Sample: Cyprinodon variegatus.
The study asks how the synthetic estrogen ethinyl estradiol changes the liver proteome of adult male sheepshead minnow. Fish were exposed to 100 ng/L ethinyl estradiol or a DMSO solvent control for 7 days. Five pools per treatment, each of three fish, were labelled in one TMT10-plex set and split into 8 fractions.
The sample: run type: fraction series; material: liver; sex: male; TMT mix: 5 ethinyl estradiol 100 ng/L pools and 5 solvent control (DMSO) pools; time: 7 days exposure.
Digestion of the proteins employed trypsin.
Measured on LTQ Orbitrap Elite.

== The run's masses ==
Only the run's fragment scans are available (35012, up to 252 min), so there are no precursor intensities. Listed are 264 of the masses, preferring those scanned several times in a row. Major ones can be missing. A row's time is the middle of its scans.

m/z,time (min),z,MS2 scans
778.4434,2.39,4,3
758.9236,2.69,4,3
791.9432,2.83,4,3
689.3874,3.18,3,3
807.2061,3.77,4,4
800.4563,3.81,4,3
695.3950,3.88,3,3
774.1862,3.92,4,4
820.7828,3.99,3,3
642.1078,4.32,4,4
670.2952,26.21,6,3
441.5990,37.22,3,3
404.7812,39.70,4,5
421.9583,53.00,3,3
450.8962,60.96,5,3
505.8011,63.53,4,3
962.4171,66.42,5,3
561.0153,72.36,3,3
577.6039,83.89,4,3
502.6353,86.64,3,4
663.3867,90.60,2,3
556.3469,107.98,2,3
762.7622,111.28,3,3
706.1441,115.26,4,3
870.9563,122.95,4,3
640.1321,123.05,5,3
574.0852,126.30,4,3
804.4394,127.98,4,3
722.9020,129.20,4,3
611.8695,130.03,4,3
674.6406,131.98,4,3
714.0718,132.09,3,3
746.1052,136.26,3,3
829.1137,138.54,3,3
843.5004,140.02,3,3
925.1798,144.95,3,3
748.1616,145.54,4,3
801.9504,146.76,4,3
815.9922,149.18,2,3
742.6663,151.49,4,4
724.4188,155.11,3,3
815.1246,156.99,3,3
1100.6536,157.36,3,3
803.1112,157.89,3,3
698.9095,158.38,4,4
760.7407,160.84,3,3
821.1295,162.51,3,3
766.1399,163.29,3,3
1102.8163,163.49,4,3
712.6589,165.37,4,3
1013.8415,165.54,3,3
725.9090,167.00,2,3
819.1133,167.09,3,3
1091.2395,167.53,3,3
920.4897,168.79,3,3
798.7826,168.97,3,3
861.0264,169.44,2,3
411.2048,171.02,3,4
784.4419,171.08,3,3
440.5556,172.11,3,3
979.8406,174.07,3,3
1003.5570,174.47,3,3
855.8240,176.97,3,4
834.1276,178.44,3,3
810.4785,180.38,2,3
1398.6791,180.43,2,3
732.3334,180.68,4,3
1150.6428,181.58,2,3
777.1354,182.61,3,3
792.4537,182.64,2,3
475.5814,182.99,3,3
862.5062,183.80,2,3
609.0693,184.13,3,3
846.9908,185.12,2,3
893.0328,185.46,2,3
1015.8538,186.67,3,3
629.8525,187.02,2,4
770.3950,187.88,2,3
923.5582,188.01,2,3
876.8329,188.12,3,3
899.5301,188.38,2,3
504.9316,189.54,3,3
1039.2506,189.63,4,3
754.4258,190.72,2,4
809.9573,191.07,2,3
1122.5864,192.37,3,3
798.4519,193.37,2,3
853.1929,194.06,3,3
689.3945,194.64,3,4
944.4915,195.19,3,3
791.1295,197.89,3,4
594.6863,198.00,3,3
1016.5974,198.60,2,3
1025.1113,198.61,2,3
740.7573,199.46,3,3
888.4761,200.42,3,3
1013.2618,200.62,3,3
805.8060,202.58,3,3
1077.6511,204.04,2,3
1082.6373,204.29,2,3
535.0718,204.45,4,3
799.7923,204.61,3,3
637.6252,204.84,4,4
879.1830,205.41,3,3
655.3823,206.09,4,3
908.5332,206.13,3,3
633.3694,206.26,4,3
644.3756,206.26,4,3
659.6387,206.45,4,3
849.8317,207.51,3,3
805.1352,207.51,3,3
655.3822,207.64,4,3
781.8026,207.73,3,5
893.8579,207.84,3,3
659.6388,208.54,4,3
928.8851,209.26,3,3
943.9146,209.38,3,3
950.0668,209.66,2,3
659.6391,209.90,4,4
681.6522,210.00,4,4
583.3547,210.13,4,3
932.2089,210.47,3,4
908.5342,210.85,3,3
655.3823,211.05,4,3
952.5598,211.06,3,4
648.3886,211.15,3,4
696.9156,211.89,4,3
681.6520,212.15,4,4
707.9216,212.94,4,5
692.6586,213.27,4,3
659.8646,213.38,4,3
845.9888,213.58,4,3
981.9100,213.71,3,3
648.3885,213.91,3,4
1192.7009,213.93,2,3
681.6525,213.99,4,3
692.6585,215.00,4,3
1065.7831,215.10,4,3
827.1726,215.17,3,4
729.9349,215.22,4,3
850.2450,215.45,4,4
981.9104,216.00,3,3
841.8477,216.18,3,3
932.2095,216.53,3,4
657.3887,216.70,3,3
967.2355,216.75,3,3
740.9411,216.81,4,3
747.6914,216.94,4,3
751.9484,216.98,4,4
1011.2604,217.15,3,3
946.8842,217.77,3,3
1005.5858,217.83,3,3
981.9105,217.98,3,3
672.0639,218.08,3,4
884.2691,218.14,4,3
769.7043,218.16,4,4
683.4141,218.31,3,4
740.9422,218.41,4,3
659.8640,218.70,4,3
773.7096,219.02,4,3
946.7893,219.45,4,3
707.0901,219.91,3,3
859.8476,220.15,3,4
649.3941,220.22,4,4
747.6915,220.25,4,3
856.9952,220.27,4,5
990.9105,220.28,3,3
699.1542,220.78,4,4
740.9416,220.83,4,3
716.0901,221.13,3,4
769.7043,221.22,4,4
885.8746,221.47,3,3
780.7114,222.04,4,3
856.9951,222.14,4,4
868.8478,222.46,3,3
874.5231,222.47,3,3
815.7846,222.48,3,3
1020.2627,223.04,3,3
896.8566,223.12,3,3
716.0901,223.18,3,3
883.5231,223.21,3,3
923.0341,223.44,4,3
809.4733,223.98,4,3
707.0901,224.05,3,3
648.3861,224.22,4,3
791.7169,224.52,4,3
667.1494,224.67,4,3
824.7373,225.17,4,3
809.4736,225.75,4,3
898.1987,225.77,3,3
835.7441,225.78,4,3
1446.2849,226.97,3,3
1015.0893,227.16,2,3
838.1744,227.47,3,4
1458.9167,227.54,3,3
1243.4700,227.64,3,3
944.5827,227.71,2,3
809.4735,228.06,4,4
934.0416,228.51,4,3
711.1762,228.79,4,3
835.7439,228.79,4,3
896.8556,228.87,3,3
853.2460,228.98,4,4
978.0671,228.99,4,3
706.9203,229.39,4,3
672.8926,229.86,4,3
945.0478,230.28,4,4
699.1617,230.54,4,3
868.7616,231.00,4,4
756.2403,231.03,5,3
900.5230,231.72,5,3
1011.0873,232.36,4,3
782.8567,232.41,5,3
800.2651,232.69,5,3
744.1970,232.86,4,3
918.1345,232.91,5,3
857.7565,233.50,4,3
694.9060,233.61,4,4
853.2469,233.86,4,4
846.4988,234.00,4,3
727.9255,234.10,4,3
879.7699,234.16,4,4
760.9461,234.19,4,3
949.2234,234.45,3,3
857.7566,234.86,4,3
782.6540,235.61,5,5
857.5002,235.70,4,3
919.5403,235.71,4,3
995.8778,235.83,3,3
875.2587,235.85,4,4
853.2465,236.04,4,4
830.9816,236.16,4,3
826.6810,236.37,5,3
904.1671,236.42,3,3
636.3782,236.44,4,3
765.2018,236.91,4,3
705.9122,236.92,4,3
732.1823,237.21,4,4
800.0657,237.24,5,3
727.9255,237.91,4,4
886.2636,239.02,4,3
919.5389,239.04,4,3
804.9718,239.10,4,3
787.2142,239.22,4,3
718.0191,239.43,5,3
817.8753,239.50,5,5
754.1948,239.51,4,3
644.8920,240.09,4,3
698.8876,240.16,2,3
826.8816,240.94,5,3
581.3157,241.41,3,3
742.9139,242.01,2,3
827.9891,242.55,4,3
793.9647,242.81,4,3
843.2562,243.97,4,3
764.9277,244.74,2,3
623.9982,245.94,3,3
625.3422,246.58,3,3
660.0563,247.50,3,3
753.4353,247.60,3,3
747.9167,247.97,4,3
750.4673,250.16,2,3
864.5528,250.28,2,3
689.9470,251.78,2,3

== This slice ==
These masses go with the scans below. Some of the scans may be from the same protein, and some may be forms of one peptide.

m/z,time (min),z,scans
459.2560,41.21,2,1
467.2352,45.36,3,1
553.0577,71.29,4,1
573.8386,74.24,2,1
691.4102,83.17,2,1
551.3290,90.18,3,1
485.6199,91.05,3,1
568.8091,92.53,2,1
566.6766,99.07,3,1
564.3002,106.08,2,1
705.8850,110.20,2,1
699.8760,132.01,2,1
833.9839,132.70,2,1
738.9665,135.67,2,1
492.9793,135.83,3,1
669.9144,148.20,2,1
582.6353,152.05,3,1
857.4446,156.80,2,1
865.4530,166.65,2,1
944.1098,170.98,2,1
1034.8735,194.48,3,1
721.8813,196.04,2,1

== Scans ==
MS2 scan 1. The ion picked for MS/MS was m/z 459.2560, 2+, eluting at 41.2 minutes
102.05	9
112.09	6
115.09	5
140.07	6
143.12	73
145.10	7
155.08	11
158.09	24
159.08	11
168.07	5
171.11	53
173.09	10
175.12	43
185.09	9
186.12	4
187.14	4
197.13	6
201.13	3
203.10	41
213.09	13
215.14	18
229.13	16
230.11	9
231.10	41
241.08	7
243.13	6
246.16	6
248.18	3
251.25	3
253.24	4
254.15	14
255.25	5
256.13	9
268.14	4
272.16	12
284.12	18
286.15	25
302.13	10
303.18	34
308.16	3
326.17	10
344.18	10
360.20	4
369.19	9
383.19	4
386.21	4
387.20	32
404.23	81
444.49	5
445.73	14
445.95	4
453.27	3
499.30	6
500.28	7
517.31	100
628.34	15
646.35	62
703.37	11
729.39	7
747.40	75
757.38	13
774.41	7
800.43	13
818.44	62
Peptide call: VATELTGAR (confident)
From: Pentraxin family member (A0A3Q2FKW4)
Peak identities: y5 = 517.31 | y4 = 404.23 | y7 = 747.40 | a2 = 143.12 | y8 = 818.44 | y6 = 646.35 | b2 = 171.11 | y1 = 175.12 | internal-TE-CO = 203.10 | internal-TE = 231.10 | y3 = 303.18 | y4-NH3 = 387.20 | y3-NH3 = 286.15 | y1-NH3 = 158.09 | internal-ATE-H2O = 284.12 | internal-LT = 215.14 | y2-NH3 = 229.13 | y6-H2O = 628.34 | b3-H2O = 254.15 | y8-H2O = 800.43 | internal-TE-H2O = 213.09 | b3 = 272.16 | internal-AT-H2O = 155.08 | internal-TG = 159.08 | internal-TEL-H2O = 326.17 | internal-AT = 173.09 | internal-ATE = 302.13 | internal-TEL = 344.18 | E immonium = 102.05 | internal-TGA = 230.11 | y7-H2O = 729.39 | internal-AT-CO = 145.10 | y5-NH3 = 500.28 | internal-EL = 243.13 | internal-LT-H2O = 197.13 | R-NH3 immonium = 112.09 | y2 = 246.16 | y5-H2O = 499.30 | b4-H2O = 383.19 | internal-LT-CO = 187.14 | y4-H2O = 386.21

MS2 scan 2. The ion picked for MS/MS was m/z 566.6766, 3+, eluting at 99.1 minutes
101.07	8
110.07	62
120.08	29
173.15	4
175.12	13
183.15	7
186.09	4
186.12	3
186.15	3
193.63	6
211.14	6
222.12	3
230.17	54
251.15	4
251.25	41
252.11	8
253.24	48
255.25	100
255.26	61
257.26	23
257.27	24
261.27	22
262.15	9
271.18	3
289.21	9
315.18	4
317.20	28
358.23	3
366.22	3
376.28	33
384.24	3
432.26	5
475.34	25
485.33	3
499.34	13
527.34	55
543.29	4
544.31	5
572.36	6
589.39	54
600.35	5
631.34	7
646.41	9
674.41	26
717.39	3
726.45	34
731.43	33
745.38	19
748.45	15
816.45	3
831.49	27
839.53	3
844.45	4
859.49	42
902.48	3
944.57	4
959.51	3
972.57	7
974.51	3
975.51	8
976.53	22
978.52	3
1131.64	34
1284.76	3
Peptide call: [TMT6plex]-SPLFGQLHNVK[TMT6plex] (confident)
From: Mitochondrial amidoxime-reducing component 1-like (A0A3Q2DTL8)
Peak identities: H immonium = 110.07 | b3 = 527.34 | y3 = 589.39 | intact tag = 230.17 | b6 = 859.49 | y4 = 726.45 | y1 = 376.28 | b5 = 731.43 | F immonium = 120.08 | b1 = 317.20 | a6 = 831.49 | b4 = 674.41 | y2 = 475.34 | a3 = 499.34 | a4 = 646.41 | a1 = 289.21 | internal-HN = 252.11 | Q immonium = 101.07 | b7 = 972.57 | internal-PL-CO = 183.15 | internal-PL = 211.14 | y3-NH3 = 572.36 | internal-GQ = 186.09 | internal-PLFGQ = 543.29 | a7 = 944.57 | internal-LH = 251.15 | y5 = 839.53 | y9 = 1284.76
Another precursor seems to contribute: [TMT6plex]-GAWSNVIR/2 at m/z 566.33, with y1 = 175.12 | b2 = 358.23 | b3 = 544.31 | b4 = 631.34 | b5 = 745.38 | b6 = 844.45

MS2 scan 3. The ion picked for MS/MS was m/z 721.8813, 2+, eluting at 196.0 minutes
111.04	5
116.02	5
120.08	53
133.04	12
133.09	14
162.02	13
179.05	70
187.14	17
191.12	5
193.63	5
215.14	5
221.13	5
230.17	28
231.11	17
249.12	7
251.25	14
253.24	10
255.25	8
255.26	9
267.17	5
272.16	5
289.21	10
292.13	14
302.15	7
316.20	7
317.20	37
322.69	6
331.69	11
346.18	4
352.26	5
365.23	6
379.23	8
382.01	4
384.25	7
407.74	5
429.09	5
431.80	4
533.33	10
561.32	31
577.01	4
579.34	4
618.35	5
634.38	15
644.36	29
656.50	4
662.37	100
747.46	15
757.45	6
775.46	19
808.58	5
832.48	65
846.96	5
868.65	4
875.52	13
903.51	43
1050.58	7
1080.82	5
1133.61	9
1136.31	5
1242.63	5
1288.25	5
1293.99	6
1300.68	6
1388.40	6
Peptide call: [TMT6plex]-SPFTLGAFTLC[Carbamidomethyl] (confident)
From: Pentraxin family member (A0A3Q2FKW4)
Peak identities: b4 = 662.37 | y1 = 179.05 | b6 = 832.48 | F immonium = 120.08 | b7 = 903.51 | b1 = 317.20 | b3 = 561.32 | b4-H2O = 644.36 | intact tag = 230.17 | b5 = 775.46 | internal-FT-H2O = 231.11 | internal-TL-CO = 187.14 | a4 = 634.38 | a5 = 747.46 | y2 = 292.13 | a7 = 875.52 | C(cam) immonium = 133.04 | a3 = 533.33 | a1 = 289.21 | b9-H2O = 1133.61 | internal-FT = 249.12 | b8 = 1050.58 | b5-H2O = 757.45 | internal-TL = 215.14 | internal-FT-CO = 221.13 | internal-TLG = 272.16 | internal-PFT = 346.18

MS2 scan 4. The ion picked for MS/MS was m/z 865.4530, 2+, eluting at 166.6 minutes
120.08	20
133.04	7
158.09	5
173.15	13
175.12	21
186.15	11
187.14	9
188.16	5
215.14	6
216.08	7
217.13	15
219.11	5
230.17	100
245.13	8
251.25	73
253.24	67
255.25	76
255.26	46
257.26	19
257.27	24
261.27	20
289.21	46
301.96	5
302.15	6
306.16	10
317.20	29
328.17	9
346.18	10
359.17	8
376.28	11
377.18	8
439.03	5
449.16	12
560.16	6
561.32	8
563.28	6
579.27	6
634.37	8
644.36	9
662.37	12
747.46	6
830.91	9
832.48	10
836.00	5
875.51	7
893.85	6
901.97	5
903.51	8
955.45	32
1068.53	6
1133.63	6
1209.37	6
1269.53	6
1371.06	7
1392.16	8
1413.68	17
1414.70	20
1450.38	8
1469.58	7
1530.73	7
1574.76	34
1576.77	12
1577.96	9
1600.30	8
Compared with scan 3, this peptide measures about 287.14 Da heavier. The peaks in common include scan 3's b1, b3, b4, b6 and b7. Shifted by that mass: that scan's y2 to 579.27 (y4 here).
Peptide call: [TMT6plex]-SPFTLGAFTLC[Carbamidomethyl]MR (confident)
From: Pentraxin family member (A0A3Q2FKW4)
Peak identities: intact tag = 230.17 | a1 = 289.21 | y8 = 955.45 | b1 = 317.20 | y1 = 175.12 | F immonium = 120.08 | b4 = 662.37 | y3-NH3 = 449.16 | internal-PFT = 346.18 | b6 = 832.48 | y2 = 306.16 | internal-PFT-H2O = 328.17 | b4-H2O = 644.36 | b7 = 903.51 | a4 = 634.37 | internal-GAFT = 377.18 | b3 = 561.32 | C(cam) immonium = 133.04 | a7 = 875.51 | y4 = 579.27 | b9-H2O = 1133.63 | y9 = 1068.53 | y1-NH3 = 158.09

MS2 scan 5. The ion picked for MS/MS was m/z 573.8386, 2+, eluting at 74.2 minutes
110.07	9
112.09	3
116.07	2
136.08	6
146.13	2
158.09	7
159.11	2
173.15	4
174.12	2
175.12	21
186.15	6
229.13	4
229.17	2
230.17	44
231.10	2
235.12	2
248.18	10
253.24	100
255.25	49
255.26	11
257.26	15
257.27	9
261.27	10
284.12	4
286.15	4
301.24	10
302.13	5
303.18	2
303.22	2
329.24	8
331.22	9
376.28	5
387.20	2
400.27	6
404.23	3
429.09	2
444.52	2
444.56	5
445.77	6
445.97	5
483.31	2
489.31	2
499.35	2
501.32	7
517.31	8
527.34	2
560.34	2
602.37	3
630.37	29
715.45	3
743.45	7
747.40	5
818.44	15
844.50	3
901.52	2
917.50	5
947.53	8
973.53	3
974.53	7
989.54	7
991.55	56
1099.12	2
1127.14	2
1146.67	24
Relative to scan 1, the neutral mass is about 229.17 Da heavier. The peaks in common include scan 1's y1, y3, y4, y5, y7 and y8. Moved by the same mass: that scan's b2 to 400.27, b3 to 501.32.
Peptide call: [TMT6plex]-VATELTGAR (confident)
From: Pentraxin family member (A0A3Q2FKW4)
Peak identities: intact tag = 230.17 | b4 = 630.37 | parent = 1146.67 | y1 = 175.12 | y8 = 818.44 | a1 = 301.24 | y5 = 517.31 | b1 = 329.24 | y1-NH3 = 158.09 | b3 = 501.32 | b5 = 743.45 | b2 = 400.27 | y7 = 747.40 | internal-ATE = 302.13 | y3-NH3 = 286.15 | y2-NH3 = 229.13 | internal-ATE-H2O = 284.12 | y4 = 404.23 | R-NH3 immonium = 112.09 | a4 = 602.37 | b6 = 844.50 | a5 = 715.45 | b7 = 901.52 | y4-NH3 = 387.20 | y3 = 303.18 | b3-H2O = 483.31

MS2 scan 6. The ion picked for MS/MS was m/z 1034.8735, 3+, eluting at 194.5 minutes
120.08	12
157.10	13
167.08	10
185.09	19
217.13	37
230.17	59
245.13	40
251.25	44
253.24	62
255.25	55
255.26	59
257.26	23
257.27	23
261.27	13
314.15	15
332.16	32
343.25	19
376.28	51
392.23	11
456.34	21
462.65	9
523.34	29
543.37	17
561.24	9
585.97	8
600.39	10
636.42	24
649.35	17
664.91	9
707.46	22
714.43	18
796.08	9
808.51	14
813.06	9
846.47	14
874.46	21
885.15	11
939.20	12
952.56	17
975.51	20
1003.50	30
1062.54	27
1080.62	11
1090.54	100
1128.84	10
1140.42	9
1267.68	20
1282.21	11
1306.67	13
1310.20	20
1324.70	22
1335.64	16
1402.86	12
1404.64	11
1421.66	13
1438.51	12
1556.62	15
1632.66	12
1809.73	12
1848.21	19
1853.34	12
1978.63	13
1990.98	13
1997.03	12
Peptide call: [TMT6plex]-LISGNC[Carbamidomethyl]ESPFSPFLGPSMSGTALFK[TMT6plex] (confident)
From: DELTA-stichotoxin-Hmg2b-like (A0A3Q2CMT3)
Peak identities: b8 = 1090.54 | intact tag = 230.17 | y1 = 376.28 | internal-SPF = 332.16 | b7 = 1003.50 | y2 = 523.34 | a8 = 1062.54 | y3 = 636.42 | y11 = 1324.70 | y4 = 707.46 | b6 = 874.46 | b2 = 456.34 | y10 = 1267.68 | a7 = 975.51 | b1 = 343.25 | b5 = 714.43 | y7 = 952.56 | b3 = 543.37 | internal-SPF-H2O = 314.15 | a6 = 846.47 | y5 = 808.51 | b11 = 1421.66 | F immonium = 120.08 | b11-NH3 = 1404.64 | b4 = 600.39

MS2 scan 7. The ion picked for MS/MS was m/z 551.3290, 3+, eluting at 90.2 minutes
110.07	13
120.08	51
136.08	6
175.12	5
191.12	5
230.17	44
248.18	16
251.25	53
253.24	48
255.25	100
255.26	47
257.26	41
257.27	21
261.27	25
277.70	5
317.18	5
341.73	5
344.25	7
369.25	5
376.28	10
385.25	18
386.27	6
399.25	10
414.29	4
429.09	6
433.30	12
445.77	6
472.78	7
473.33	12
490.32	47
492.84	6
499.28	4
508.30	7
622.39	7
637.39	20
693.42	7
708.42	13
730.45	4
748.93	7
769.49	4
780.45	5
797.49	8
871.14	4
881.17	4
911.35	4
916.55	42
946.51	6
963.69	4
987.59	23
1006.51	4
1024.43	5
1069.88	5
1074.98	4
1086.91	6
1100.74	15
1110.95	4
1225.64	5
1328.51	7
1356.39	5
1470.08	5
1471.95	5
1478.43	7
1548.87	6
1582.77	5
Peptide call: [TMT6plex]-RPVGASFAFGGK[TMT6plex] (confident)
From: Protein transport protein Sec31A (A0A3Q2GPF0)
Peak identities: F immonium = 120.08 | y3 = 490.32 | intact tag = 230.17 | y4 = 637.39 | y5 = 708.42 | y2 = 433.30 | b6^2 = 399.25 | y1 = 376.28 | b6 = 797.49 | b7^2 = 472.78 | b5-NH3 = 693.42 | b4-NH3 = 622.39 | b8^2 = 508.30 | b1 = 386.27 | b6-NH3 = 780.45 | a6 = 769.49

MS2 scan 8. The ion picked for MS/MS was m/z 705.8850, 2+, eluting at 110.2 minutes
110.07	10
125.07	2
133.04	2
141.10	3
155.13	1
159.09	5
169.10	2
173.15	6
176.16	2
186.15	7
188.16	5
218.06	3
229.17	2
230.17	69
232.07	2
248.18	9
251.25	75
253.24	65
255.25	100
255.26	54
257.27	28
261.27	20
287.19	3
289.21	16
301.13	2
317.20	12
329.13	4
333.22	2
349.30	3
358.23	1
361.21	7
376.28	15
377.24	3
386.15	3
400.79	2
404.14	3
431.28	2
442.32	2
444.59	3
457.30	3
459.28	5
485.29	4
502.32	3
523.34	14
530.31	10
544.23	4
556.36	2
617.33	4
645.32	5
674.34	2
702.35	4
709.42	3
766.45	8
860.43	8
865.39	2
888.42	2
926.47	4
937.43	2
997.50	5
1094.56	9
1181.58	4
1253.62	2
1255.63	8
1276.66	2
Peptide call: [TMT6plex]-SPAC[Carbamidomethyl]GWFK[TMT6plex] (confident)
From: Protein kinase C (A0A3Q2D0P9)
Peak identities: intact tag = 230.17 | a1 = 289.21 | y1 = 376.28 | y2 = 523.34 | b1 = 317.20 | y7 = 1094.56 | y4 = 766.45 | a6 = 860.43 | W immonium = 159.09 | b4 = 645.32 | y6 = 997.50 | b3 = 485.29 | b5 = 702.35 | a4 = 617.33 | y5 = 926.47 | a3 = 457.30 | y3 = 709.42 | b6 = 888.42 | a5 = 674.34 | C(cam) immonium = 133.04

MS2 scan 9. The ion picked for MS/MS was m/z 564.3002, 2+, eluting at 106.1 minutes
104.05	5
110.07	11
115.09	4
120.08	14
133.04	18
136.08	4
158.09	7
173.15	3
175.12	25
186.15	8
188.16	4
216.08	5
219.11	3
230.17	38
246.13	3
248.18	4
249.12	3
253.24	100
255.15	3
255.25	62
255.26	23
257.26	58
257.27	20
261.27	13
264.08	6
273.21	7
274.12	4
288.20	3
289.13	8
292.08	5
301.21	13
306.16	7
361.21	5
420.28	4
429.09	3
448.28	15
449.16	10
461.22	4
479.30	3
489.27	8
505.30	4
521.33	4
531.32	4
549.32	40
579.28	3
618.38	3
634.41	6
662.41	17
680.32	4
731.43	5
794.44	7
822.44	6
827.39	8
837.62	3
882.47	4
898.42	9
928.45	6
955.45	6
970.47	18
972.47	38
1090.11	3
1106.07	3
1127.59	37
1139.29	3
Compared with scan 4, this peptide measures about 602.31 Da lighter. Shared peaks include that scan's y1, y2 and y4. Moved by the same mass: scan 4's b7 to 301.21 (b1 here).
Peptide call: [TMT6plex]-AFTLC[Carbamidomethyl]MR (confident)
From: Pentraxin family member (A0A3Q2FKW4)
Peak identities: b3 = 549.32 | intact tag = 230.17 | parent = 1127.59 | y1 = 175.12 | C(cam) immonium = 133.04 | b4 = 662.41 | b2 = 448.28 | F immonium = 120.08 | b1 = 301.21 | y3-NH3 = 449.16 | y6 = 827.39 | y2-NH3 = 289.13 | a1 = 273.21 | y1-NH3 = 158.09 | a5 = 794.44 | y2 = 306.16 | b5 = 822.44 | a4 = 634.41 | M immonium = 104.05 | y5 = 680.32 | a3 = 521.33 | b3-H2O = 531.32 | a2 = 420.28 | y4 = 579.28

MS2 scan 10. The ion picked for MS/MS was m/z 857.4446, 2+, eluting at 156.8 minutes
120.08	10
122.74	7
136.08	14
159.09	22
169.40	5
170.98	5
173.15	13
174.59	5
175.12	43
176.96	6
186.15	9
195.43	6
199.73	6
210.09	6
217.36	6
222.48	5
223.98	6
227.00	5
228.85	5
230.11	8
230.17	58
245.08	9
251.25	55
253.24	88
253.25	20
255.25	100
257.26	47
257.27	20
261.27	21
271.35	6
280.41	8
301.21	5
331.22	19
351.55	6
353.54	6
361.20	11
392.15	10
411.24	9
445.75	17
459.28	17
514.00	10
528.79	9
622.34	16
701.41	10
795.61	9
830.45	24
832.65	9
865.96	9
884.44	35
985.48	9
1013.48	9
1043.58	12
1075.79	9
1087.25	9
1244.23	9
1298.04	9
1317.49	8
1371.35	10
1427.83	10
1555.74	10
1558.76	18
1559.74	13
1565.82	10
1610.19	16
Peptide call: [TMT6plex]-TQYFDELNLWR (confident)
From: Pentraxin family member (A0A3Q2FKW4)
Peak identities: intact tag = 230.17 | y1 = 175.12 | b5 = 884.44 | y6 = 830.45 | W immonium = 159.09 | b1 = 331.22 | b2 = 459.28 | b3 = 622.34 | Y immonium = 136.08 | y2 = 361.20 | y5 = 701.41 | internal-FDE = 392.15 | F immonium = 120.08 | b6 = 1013.48

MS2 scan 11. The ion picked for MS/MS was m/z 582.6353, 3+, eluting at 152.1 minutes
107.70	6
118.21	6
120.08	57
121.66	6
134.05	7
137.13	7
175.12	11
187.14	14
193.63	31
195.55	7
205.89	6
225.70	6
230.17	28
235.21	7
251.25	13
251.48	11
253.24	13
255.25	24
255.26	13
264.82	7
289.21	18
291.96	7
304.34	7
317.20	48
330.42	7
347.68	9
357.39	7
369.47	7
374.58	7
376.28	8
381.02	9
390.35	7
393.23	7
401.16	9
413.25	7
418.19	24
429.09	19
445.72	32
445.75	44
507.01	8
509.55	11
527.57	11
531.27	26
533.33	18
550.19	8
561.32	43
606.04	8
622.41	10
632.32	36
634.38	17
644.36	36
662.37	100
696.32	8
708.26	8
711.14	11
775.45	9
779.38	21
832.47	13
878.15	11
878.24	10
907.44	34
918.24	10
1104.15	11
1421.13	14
Against scan 4, the neutral mass is about 15.99 Da heavier. The peaks in common include that scan's b1, b3, b4, b6 and y1.
Peptide call: [TMT6plex]-SPFTLGAFTLC[Carbamidomethyl]M[Oxidation]R (confident)
From: Pentraxin family member (A0A3Q2FKW4)
Peak identities: b4 = 662.37 | F immonium = 120.08 | b1 = 317.20 | b3 = 561.32 | b4-H2O = 644.36 | y5-CH4SO = 632.32 | y8-CH4SO = 907.44 | intact tag = 230.17 | y4-CH4SO = 531.27 | y3-CH4SO = 418.19 | y6-CH4SO = 779.38 | a3 = 533.33 | a1 = 289.21 | a4 = 634.38 | b6 = 832.47 | y1 = 175.12 | b5 = 775.45 | y5 = 696.32

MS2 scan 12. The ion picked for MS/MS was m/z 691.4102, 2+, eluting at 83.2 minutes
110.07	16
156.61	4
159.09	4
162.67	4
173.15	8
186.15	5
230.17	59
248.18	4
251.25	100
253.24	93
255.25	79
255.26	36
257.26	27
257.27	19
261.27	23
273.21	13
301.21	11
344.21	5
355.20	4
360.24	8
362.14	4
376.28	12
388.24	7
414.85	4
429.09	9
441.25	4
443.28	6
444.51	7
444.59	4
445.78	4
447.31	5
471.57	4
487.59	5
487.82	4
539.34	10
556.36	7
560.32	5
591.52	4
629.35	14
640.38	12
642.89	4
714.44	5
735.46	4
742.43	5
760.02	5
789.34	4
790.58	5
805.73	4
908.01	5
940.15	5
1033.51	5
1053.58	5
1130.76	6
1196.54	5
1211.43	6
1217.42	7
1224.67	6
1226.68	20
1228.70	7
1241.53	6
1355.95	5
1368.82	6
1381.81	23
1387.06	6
Peptide call: [TMT6plex]-ASGPSLTYK[TMT6plex] (probable)
From: DELTA-stichotoxin-Hmg2b-like (A0A3Q2CMT3)
Peak identities: intact tag = 230.17 | parent = 1381.81 | b5 = 629.35 | a1 = 273.21 | y3 = 640.38 | y1 = 376.28 | b1 = 301.21 | y2 = 539.34 | a2 = 360.24 | b2 = 388.24 | a6 = 714.44 | b6 = 742.43 | y4-H2O = 735.46

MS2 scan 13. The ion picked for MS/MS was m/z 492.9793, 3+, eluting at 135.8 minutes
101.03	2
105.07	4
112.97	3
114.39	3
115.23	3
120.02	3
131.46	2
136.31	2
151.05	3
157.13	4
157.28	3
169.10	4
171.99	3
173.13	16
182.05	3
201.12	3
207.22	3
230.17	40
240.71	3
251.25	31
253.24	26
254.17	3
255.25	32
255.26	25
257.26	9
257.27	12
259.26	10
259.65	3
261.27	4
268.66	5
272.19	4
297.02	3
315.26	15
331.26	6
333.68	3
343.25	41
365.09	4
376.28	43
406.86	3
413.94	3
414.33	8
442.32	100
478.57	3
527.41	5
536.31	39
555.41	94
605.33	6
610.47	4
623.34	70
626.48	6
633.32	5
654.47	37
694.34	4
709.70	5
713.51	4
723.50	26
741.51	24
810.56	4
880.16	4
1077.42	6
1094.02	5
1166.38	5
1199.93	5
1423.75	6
Peptide call: [TMT6plex]-LVLVSLSC[Carbamidomethyl]K[TMT6plex] (confident)
From: Mitochondrial amidoxime-reducing component 1-like (A0A3Q2DTL8)
Peak identities: b2 = 442.32 | b3 = 555.41 | y3 = 623.34 | y1 = 376.28 | b1 = 343.25 | intact tag = 230.17 | y2 = 536.31 | b4 = 654.47 | b5-H2O = 723.50 | b5 = 741.51 | internal-SL-CO = 173.13 | a1 = 315.26 | a2 = 414.33 | a4 = 626.48 | y3-H2O = 605.33 | y2^2 = 268.66 | a3 = 527.41 | internal-SL = 201.12

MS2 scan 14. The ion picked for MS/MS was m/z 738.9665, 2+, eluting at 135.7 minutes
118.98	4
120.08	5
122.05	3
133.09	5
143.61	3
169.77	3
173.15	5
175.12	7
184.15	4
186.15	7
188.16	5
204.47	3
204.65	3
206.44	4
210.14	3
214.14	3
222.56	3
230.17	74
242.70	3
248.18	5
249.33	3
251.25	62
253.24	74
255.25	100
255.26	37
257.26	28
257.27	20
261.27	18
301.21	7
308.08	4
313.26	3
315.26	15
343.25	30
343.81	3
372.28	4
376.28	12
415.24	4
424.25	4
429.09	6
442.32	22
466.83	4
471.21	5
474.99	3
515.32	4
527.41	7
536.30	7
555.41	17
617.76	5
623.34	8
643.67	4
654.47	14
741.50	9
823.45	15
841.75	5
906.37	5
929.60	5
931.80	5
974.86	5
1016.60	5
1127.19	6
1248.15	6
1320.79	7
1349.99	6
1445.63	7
The same neutral mass as scan 13, in a different charge state and at about the same time. Shared peaks include scan 13's b1, b2, b3, b4, b5, y1, y2 and y3.
Peptide call: [TMT6plex]-LVLVSLSC[Carbamidomethyl]K[TMT6plex] (confident)
From: Mitochondrial amidoxime-reducing component 1-like (A0A3Q2DTL8)
Peak identities: intact tag = 230.17 | b1 = 343.25 | b2 = 442.32 | b3 = 555.41 | a1 = 315.26 | y5 = 823.45 | b4 = 654.47 | y1 = 376.28 | b5 = 741.50 | y3 = 623.34 | y2 = 536.30 | a3 = 527.41

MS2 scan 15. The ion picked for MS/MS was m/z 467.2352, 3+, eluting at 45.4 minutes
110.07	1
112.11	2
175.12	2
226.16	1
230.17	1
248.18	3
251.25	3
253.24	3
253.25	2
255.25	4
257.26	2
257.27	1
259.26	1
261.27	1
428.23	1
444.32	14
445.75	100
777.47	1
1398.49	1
Peptide call: unidentified

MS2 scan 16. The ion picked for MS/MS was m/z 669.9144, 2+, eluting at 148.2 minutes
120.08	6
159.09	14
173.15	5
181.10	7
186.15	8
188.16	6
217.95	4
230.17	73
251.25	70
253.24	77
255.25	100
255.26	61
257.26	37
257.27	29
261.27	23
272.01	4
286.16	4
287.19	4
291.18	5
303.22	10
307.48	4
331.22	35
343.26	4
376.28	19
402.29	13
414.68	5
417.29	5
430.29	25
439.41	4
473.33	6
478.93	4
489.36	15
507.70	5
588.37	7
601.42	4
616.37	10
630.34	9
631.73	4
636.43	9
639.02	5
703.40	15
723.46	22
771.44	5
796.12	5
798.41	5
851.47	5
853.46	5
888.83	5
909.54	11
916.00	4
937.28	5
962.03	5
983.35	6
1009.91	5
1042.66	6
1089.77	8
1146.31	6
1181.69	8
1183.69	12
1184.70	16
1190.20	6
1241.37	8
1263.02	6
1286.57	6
Peptide call: [TMT6plex]-TVWSFLK[TMT6plex] (confident)
From: Protein transport protein Sec31A (A0A3Q2GPF0)
Peak identities: intact tag = 230.17 | b1 = 331.22 | b2 = 430.29 | y4 = 723.46 | y1 = 376.28 | b4 = 703.40 | y2 = 489.36 | W immonium = 159.09 | a2 = 402.29 | y5 = 909.54 | a1 = 303.22 | b3 = 616.37 | y3 = 636.43 | a3 = 588.37 | F immonium = 120.08

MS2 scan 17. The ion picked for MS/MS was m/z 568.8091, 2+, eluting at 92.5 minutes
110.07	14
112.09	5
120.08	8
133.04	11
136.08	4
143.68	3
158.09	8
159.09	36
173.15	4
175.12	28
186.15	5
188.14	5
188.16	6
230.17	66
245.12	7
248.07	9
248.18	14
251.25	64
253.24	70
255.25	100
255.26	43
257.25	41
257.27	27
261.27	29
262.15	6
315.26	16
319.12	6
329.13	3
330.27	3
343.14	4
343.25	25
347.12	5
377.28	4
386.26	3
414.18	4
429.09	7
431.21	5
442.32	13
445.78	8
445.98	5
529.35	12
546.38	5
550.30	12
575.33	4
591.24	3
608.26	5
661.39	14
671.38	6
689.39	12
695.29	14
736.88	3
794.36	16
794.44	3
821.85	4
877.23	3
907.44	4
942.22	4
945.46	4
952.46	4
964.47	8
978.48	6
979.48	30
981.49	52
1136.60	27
Peptide call: [TMT6plex]-LVSC[Carbamidomethyl]WSR (confident)
From: Protein transport protein Sec31A (A0A3Q2GPF0)
Peak identities: intact tag = 230.17 | W immonium = 159.09 | y1 = 175.12 | parent = 1136.60 | b1 = 343.25 | y6 = 794.36 | a1 = 315.26 | y5 = 695.29 | a4 = 661.39 | b2 = 442.32 | b4 = 689.39 | b3 = 529.35 | C(cam) immonium = 133.04 | y1-NH3 = 158.09 | y2-NH3 = 245.12 | y2 = 262.15 | b4-H2O = 671.38 | R-NH3 immonium = 112.09 | y3-NH3 = 431.21 | y4 = 608.26 | y4-NH3 = 591.24

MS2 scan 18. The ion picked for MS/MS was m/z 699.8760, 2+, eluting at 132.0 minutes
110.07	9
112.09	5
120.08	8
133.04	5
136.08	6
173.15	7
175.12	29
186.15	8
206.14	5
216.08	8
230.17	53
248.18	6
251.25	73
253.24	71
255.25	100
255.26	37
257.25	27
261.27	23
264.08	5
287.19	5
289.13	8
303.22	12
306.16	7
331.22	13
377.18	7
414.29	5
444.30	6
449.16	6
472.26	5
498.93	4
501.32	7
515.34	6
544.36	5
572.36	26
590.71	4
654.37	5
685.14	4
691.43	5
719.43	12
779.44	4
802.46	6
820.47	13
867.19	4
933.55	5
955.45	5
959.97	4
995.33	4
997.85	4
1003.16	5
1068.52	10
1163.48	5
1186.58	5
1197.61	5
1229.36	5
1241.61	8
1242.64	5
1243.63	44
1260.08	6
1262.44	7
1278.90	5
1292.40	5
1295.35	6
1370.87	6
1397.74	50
Relative to scan 9, this peptide measures about 271.15 Da heavier. Recurring here: that scan's y1 and y2. Moved by the same mass: that scan's b1 to 572.36 (b4 here), b2 to 719.43 (b5 here), b3 to 820.47 (b6 here), b4 to 933.55 (b7 here).
Peptide call: [TMT6plex]-TLGAFTLC[Carbamidomethyl]MR (confident)
From: Pentraxin family member (A0A3Q2FKW4)
Peak identities: intact tag = 230.17 | y1 = 175.12 | b4 = 572.36 | b6 = 820.47 | b1 = 331.22 | a1 = 303.22 | b5 = 719.43 | y9 = 1068.52 | F immonium = 120.08 | y2-NH3 = 289.13 | b3 = 501.32 | y2 = 306.16 | b6-H2O = 802.46 | b2 = 444.30 | y3-NH3 = 449.16 | y8 = 955.45 | a5 = 691.43 | b7 = 933.55 | C(cam) immonium = 133.04 | R-NH3 immonium = 112.09 | a4 = 544.36

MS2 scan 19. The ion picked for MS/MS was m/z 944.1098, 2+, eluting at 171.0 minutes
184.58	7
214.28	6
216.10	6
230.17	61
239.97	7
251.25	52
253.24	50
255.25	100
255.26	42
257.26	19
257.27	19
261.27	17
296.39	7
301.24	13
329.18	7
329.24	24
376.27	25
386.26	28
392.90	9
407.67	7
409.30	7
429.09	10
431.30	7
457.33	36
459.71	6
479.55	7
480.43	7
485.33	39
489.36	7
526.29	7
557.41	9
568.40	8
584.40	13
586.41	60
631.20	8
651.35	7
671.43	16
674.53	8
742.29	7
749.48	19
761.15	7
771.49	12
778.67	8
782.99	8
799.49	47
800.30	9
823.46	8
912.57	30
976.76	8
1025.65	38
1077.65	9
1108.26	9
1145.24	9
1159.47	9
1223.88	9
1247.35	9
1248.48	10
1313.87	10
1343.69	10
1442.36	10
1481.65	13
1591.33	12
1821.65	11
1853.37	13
Peptide call: [TMT6plex]-VGVVSQILIYPLK[TMT6plex] (confident)
From: Mitochondrial amidoxime-reducing component 1-like (A0A3Q2DTL8)
Peak identities: intact tag = 230.17 | y3 = 586.41 | b6 = 799.49 | b3 = 485.33 | b8 = 1025.65 | a3 = 457.33 | b7 = 912.57 | b2 = 386.26 | y1 = 376.27 | b1 = 329.24 | y4 = 749.48 | b5 = 671.43 | b4 = 584.40 | a1 = 301.24 | a6 = 771.49 | y3-H2O = 568.40 | internal-SQI = 329.18 | y2 = 489.36

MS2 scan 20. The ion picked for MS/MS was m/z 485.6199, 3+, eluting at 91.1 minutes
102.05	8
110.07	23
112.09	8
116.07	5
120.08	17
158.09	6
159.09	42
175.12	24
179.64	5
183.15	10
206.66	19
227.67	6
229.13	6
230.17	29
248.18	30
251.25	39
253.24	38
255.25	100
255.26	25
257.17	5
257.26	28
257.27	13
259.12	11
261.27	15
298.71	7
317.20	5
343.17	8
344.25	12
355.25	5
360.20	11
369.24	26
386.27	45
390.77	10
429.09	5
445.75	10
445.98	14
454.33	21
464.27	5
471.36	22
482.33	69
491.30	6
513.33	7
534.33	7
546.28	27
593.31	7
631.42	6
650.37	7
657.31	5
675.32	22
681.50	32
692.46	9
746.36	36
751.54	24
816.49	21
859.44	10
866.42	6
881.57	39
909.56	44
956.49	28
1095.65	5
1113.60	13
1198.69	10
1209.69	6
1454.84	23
Peptide call: [TMT6plex]-RIPLAEWNAR (confident)
From: Mitochondrial-processing peptidase subunit beta (A0A3Q2CQY4)
Peak identities: b2-NH3 = 482.33 | b1 = 386.27 | b6 = 909.56 | W immonium = 159.09 | a6 = 881.57 | y6 = 746.36 | intact tag = 230.17 | y8 = 956.49 | y4 = 546.28 | y1 = 175.12 | parent = 1454.84 | a2 = 471.36 | y5 = 675.32 | y3 = 360.20 | y7 = 859.44 | b5^2 = 390.77 | b4-NH3 = 692.46 | R-NH3 immonium = 112.09 | y3-NH3 = 343.17 | E immonium = 102.05 | b3^2 = 298.71 | y1-NH3 = 158.09 | y2-NH3 = 229.13 | b8 = 1209.69 | y5-H2O = 657.31 | b7 = 1095.65 | b4^2 = 355.25

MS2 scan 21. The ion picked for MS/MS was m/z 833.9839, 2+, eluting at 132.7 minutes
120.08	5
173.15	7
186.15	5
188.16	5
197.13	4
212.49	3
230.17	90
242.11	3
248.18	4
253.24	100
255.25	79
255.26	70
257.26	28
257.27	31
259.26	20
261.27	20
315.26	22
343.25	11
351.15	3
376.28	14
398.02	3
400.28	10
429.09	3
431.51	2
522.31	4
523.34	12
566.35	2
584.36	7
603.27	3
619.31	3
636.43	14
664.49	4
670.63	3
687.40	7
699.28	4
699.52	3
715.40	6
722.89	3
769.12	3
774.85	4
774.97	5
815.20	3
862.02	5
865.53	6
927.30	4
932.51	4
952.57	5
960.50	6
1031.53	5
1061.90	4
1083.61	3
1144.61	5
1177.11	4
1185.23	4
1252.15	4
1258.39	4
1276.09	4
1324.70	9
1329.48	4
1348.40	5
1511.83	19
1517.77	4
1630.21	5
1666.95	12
Compared with scan 6, this peptide measures about 1435.65 Da lighter. Shared peaks include scan 6's b1, y1, y2, y3, y7 and y11.
Peptide call: [TMT6plex]-LGPSMSGTALFK[TMT6plex] (confident)
From: DELTA-stichotoxin-Hmg2b-like (A0A3Q2CMT3)
Peak identities: intact tag = 230.17 | a1 = 315.26 | y3 = 636.43 | y1 = 376.28 | parent = 1666.95 | y2 = 523.34 | b1 = 343.25 | b2 = 400.28 | y11 = 1324.70 | b4 = 584.36 | a5 = 687.40 | b5 = 715.40 | y6 = 865.53 | b8 = 960.50 | y7 = 952.57 | F immonium = 120.08 | b9 = 1031.53 | b10 = 1144.61 | a8 = 932.51 | y8 = 1083.61 | b4-H2O = 566.35

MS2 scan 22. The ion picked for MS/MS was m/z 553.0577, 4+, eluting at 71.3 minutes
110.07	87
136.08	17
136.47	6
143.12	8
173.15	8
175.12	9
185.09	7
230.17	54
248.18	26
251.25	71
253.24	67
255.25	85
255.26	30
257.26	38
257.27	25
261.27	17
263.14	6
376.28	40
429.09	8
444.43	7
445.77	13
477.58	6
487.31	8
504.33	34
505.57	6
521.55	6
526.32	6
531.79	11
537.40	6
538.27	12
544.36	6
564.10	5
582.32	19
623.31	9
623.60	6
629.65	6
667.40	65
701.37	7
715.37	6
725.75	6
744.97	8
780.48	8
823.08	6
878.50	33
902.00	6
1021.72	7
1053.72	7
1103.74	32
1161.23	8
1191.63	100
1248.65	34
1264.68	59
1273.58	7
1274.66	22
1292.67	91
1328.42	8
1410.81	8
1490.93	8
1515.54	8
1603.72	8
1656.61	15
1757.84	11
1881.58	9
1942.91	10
Peptide call: [TMT6plex]-MC[Carbamidomethyl]K[TMT6plex]PSETHIYQK[TMT6plex] (confident)
From: Mitochondrial amidoxime-reducing component 1-like (A0A3Q2DTL8)
Peak identities: b6 = 1191.63 | b7 = 1292.67 | H immonium = 110.07 | y3 = 667.40 | a7 = 1264.68 | intact tag = 230.17 | y1 = 376.28 | y2 = 504.33 | b3 = 878.50 | b7-H2O = 1274.66 | Y immonium = 136.08 | b5^2 = 531.79 | y4 = 780.48 | y2-NH3 = 487.31 | b8^2 = 715.37

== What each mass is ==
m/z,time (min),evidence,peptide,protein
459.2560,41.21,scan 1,VATELTGAR,Pentraxin family member (A0A3Q2FKW4)
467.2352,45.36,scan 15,no label,-
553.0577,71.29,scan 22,[TMT6plex]-MC[Carbamidomethyl]K[TMT6plex]PSETHIYQK[TMT6plex],Mitochondrial amidoxime-reducing component 1-like (A0A3Q2DTL8)
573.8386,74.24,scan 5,[TMT6plex]-VATELTGAR,Pentraxin family member (A0A3Q2FKW4)
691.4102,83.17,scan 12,[TMT6plex]-ASGPSLTYK[TMT6plex],DELTA-stichotoxin-Hmg2b-like (A0A3Q2CMT3)
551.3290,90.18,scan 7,[TMT6plex]-RPVGASFAFGGK[TMT6plex],Protein transport protein Sec31A (A0A3Q2GPF0)
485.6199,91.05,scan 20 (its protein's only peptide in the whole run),[TMT6plex]-RIPLAEWNAR,Mitochondrial-processing peptidase subunit beta (A0A3Q2CQY4) (rests on one peptide)
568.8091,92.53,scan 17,[TMT6plex]-LVSC[Carbamidomethyl]WSR,Protein transport protein Sec31A (A0A3Q2GPF0)
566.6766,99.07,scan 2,[TMT6plex]-SPLFGQLHNVK[TMT6plex],Mitochondrial amidoxime-reducing component 1-like (A0A3Q2DTL8)
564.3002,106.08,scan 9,[TMT6plex]-AFTLC[Carbamidomethyl]MR,Pentraxin family member (A0A3Q2FKW4)
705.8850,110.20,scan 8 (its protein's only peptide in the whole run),[TMT6plex]-SPAC[Carbamidomethyl]GWFK[TMT6plex],Protein kinase C (A0A3Q2D0P9) (rests on one peptide)
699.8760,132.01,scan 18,[TMT6plex]-TLGAFTLC[Carbamidomethyl]MR,Pentraxin family member (A0A3Q2FKW4)
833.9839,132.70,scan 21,[TMT6plex]-LGPSMSGTALFK[TMT6plex],DELTA-stichotoxin-Hmg2b-like (A0A3Q2CMT3)
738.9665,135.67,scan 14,[TMT6plex]-LVLVSLSC[Carbamidomethyl]K[TMT6plex],Mitochondrial amidoxime-reducing component 1-like (A0A3Q2DTL8)
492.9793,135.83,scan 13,[TMT6plex]-LVLVSLSC[Carbamidomethyl]K[TMT6plex],Mitochondrial amidoxime-reducing component 1-like (A0A3Q2DTL8)
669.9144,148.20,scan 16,[TMT6plex]-TVWSFLK[TMT6plex],Protein transport protein Sec31A (A0A3Q2GPF0)
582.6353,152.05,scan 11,[TMT6plex]-SPFTLGAFTLC[Carbamidomethyl]M[Oxidation]R,Pentraxin family member (A0A3Q2FKW4)
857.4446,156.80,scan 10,[TMT6plex]-TQYFDELNLWR,Pentraxin family member (A0A3Q2FKW4)
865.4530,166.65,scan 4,[TMT6plex]-SPFTLGAFTLC[Carbamidomethyl]MR,Pentraxin family member (A0A3Q2FKW4)
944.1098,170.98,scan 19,[TMT6plex]-VGVVSQILIYPLK[TMT6plex],Mitochondrial amidoxime-reducing component 1-like (A0A3Q2DTL8)
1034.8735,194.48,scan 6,[TMT6plex]-LISGNC[Carbamidomethyl]ESPFSPFLGPSMSGTALFK[TMT6plex],DELTA-stichotoxin-Hmg2b-like (A0A3Q2CMT3)
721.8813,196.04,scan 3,[TMT6plex]-SPFTLGAFTLC[Carbamidomethyl],Pentraxin family member (A0A3Q2FKW4)

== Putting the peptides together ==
- Scans 1, 3, 4, 5, 9, 10, 11 and 18: 6 peptides of Pentraxin family member (A0A3Q2FKW4). These scans cover residues 56-77 and 86-96 of its 235 residues.
- Scans 2, 13, 14, 19 and 22: 4 peptides of Mitochondrial amidoxime-reducing component 1-like (A0A3Q2DTL8). These scans cover residues 47-59, 104-112 and 291-313 of its 329 residues.
- Scans 6, 12 and 21: 3 peptides of DELTA-stichotoxin-Hmg2b-like (A0A3Q2CMT3). These scans cover residues 37-61 and 138-146 of its 171 residues.
- Scans 7, 16 and 17: 3 peptides of Protein transport protein Sec31A (A0A3Q2GPF0). These scans cover residues 392-403, 468-474 and 773-779 of its 1354 residues.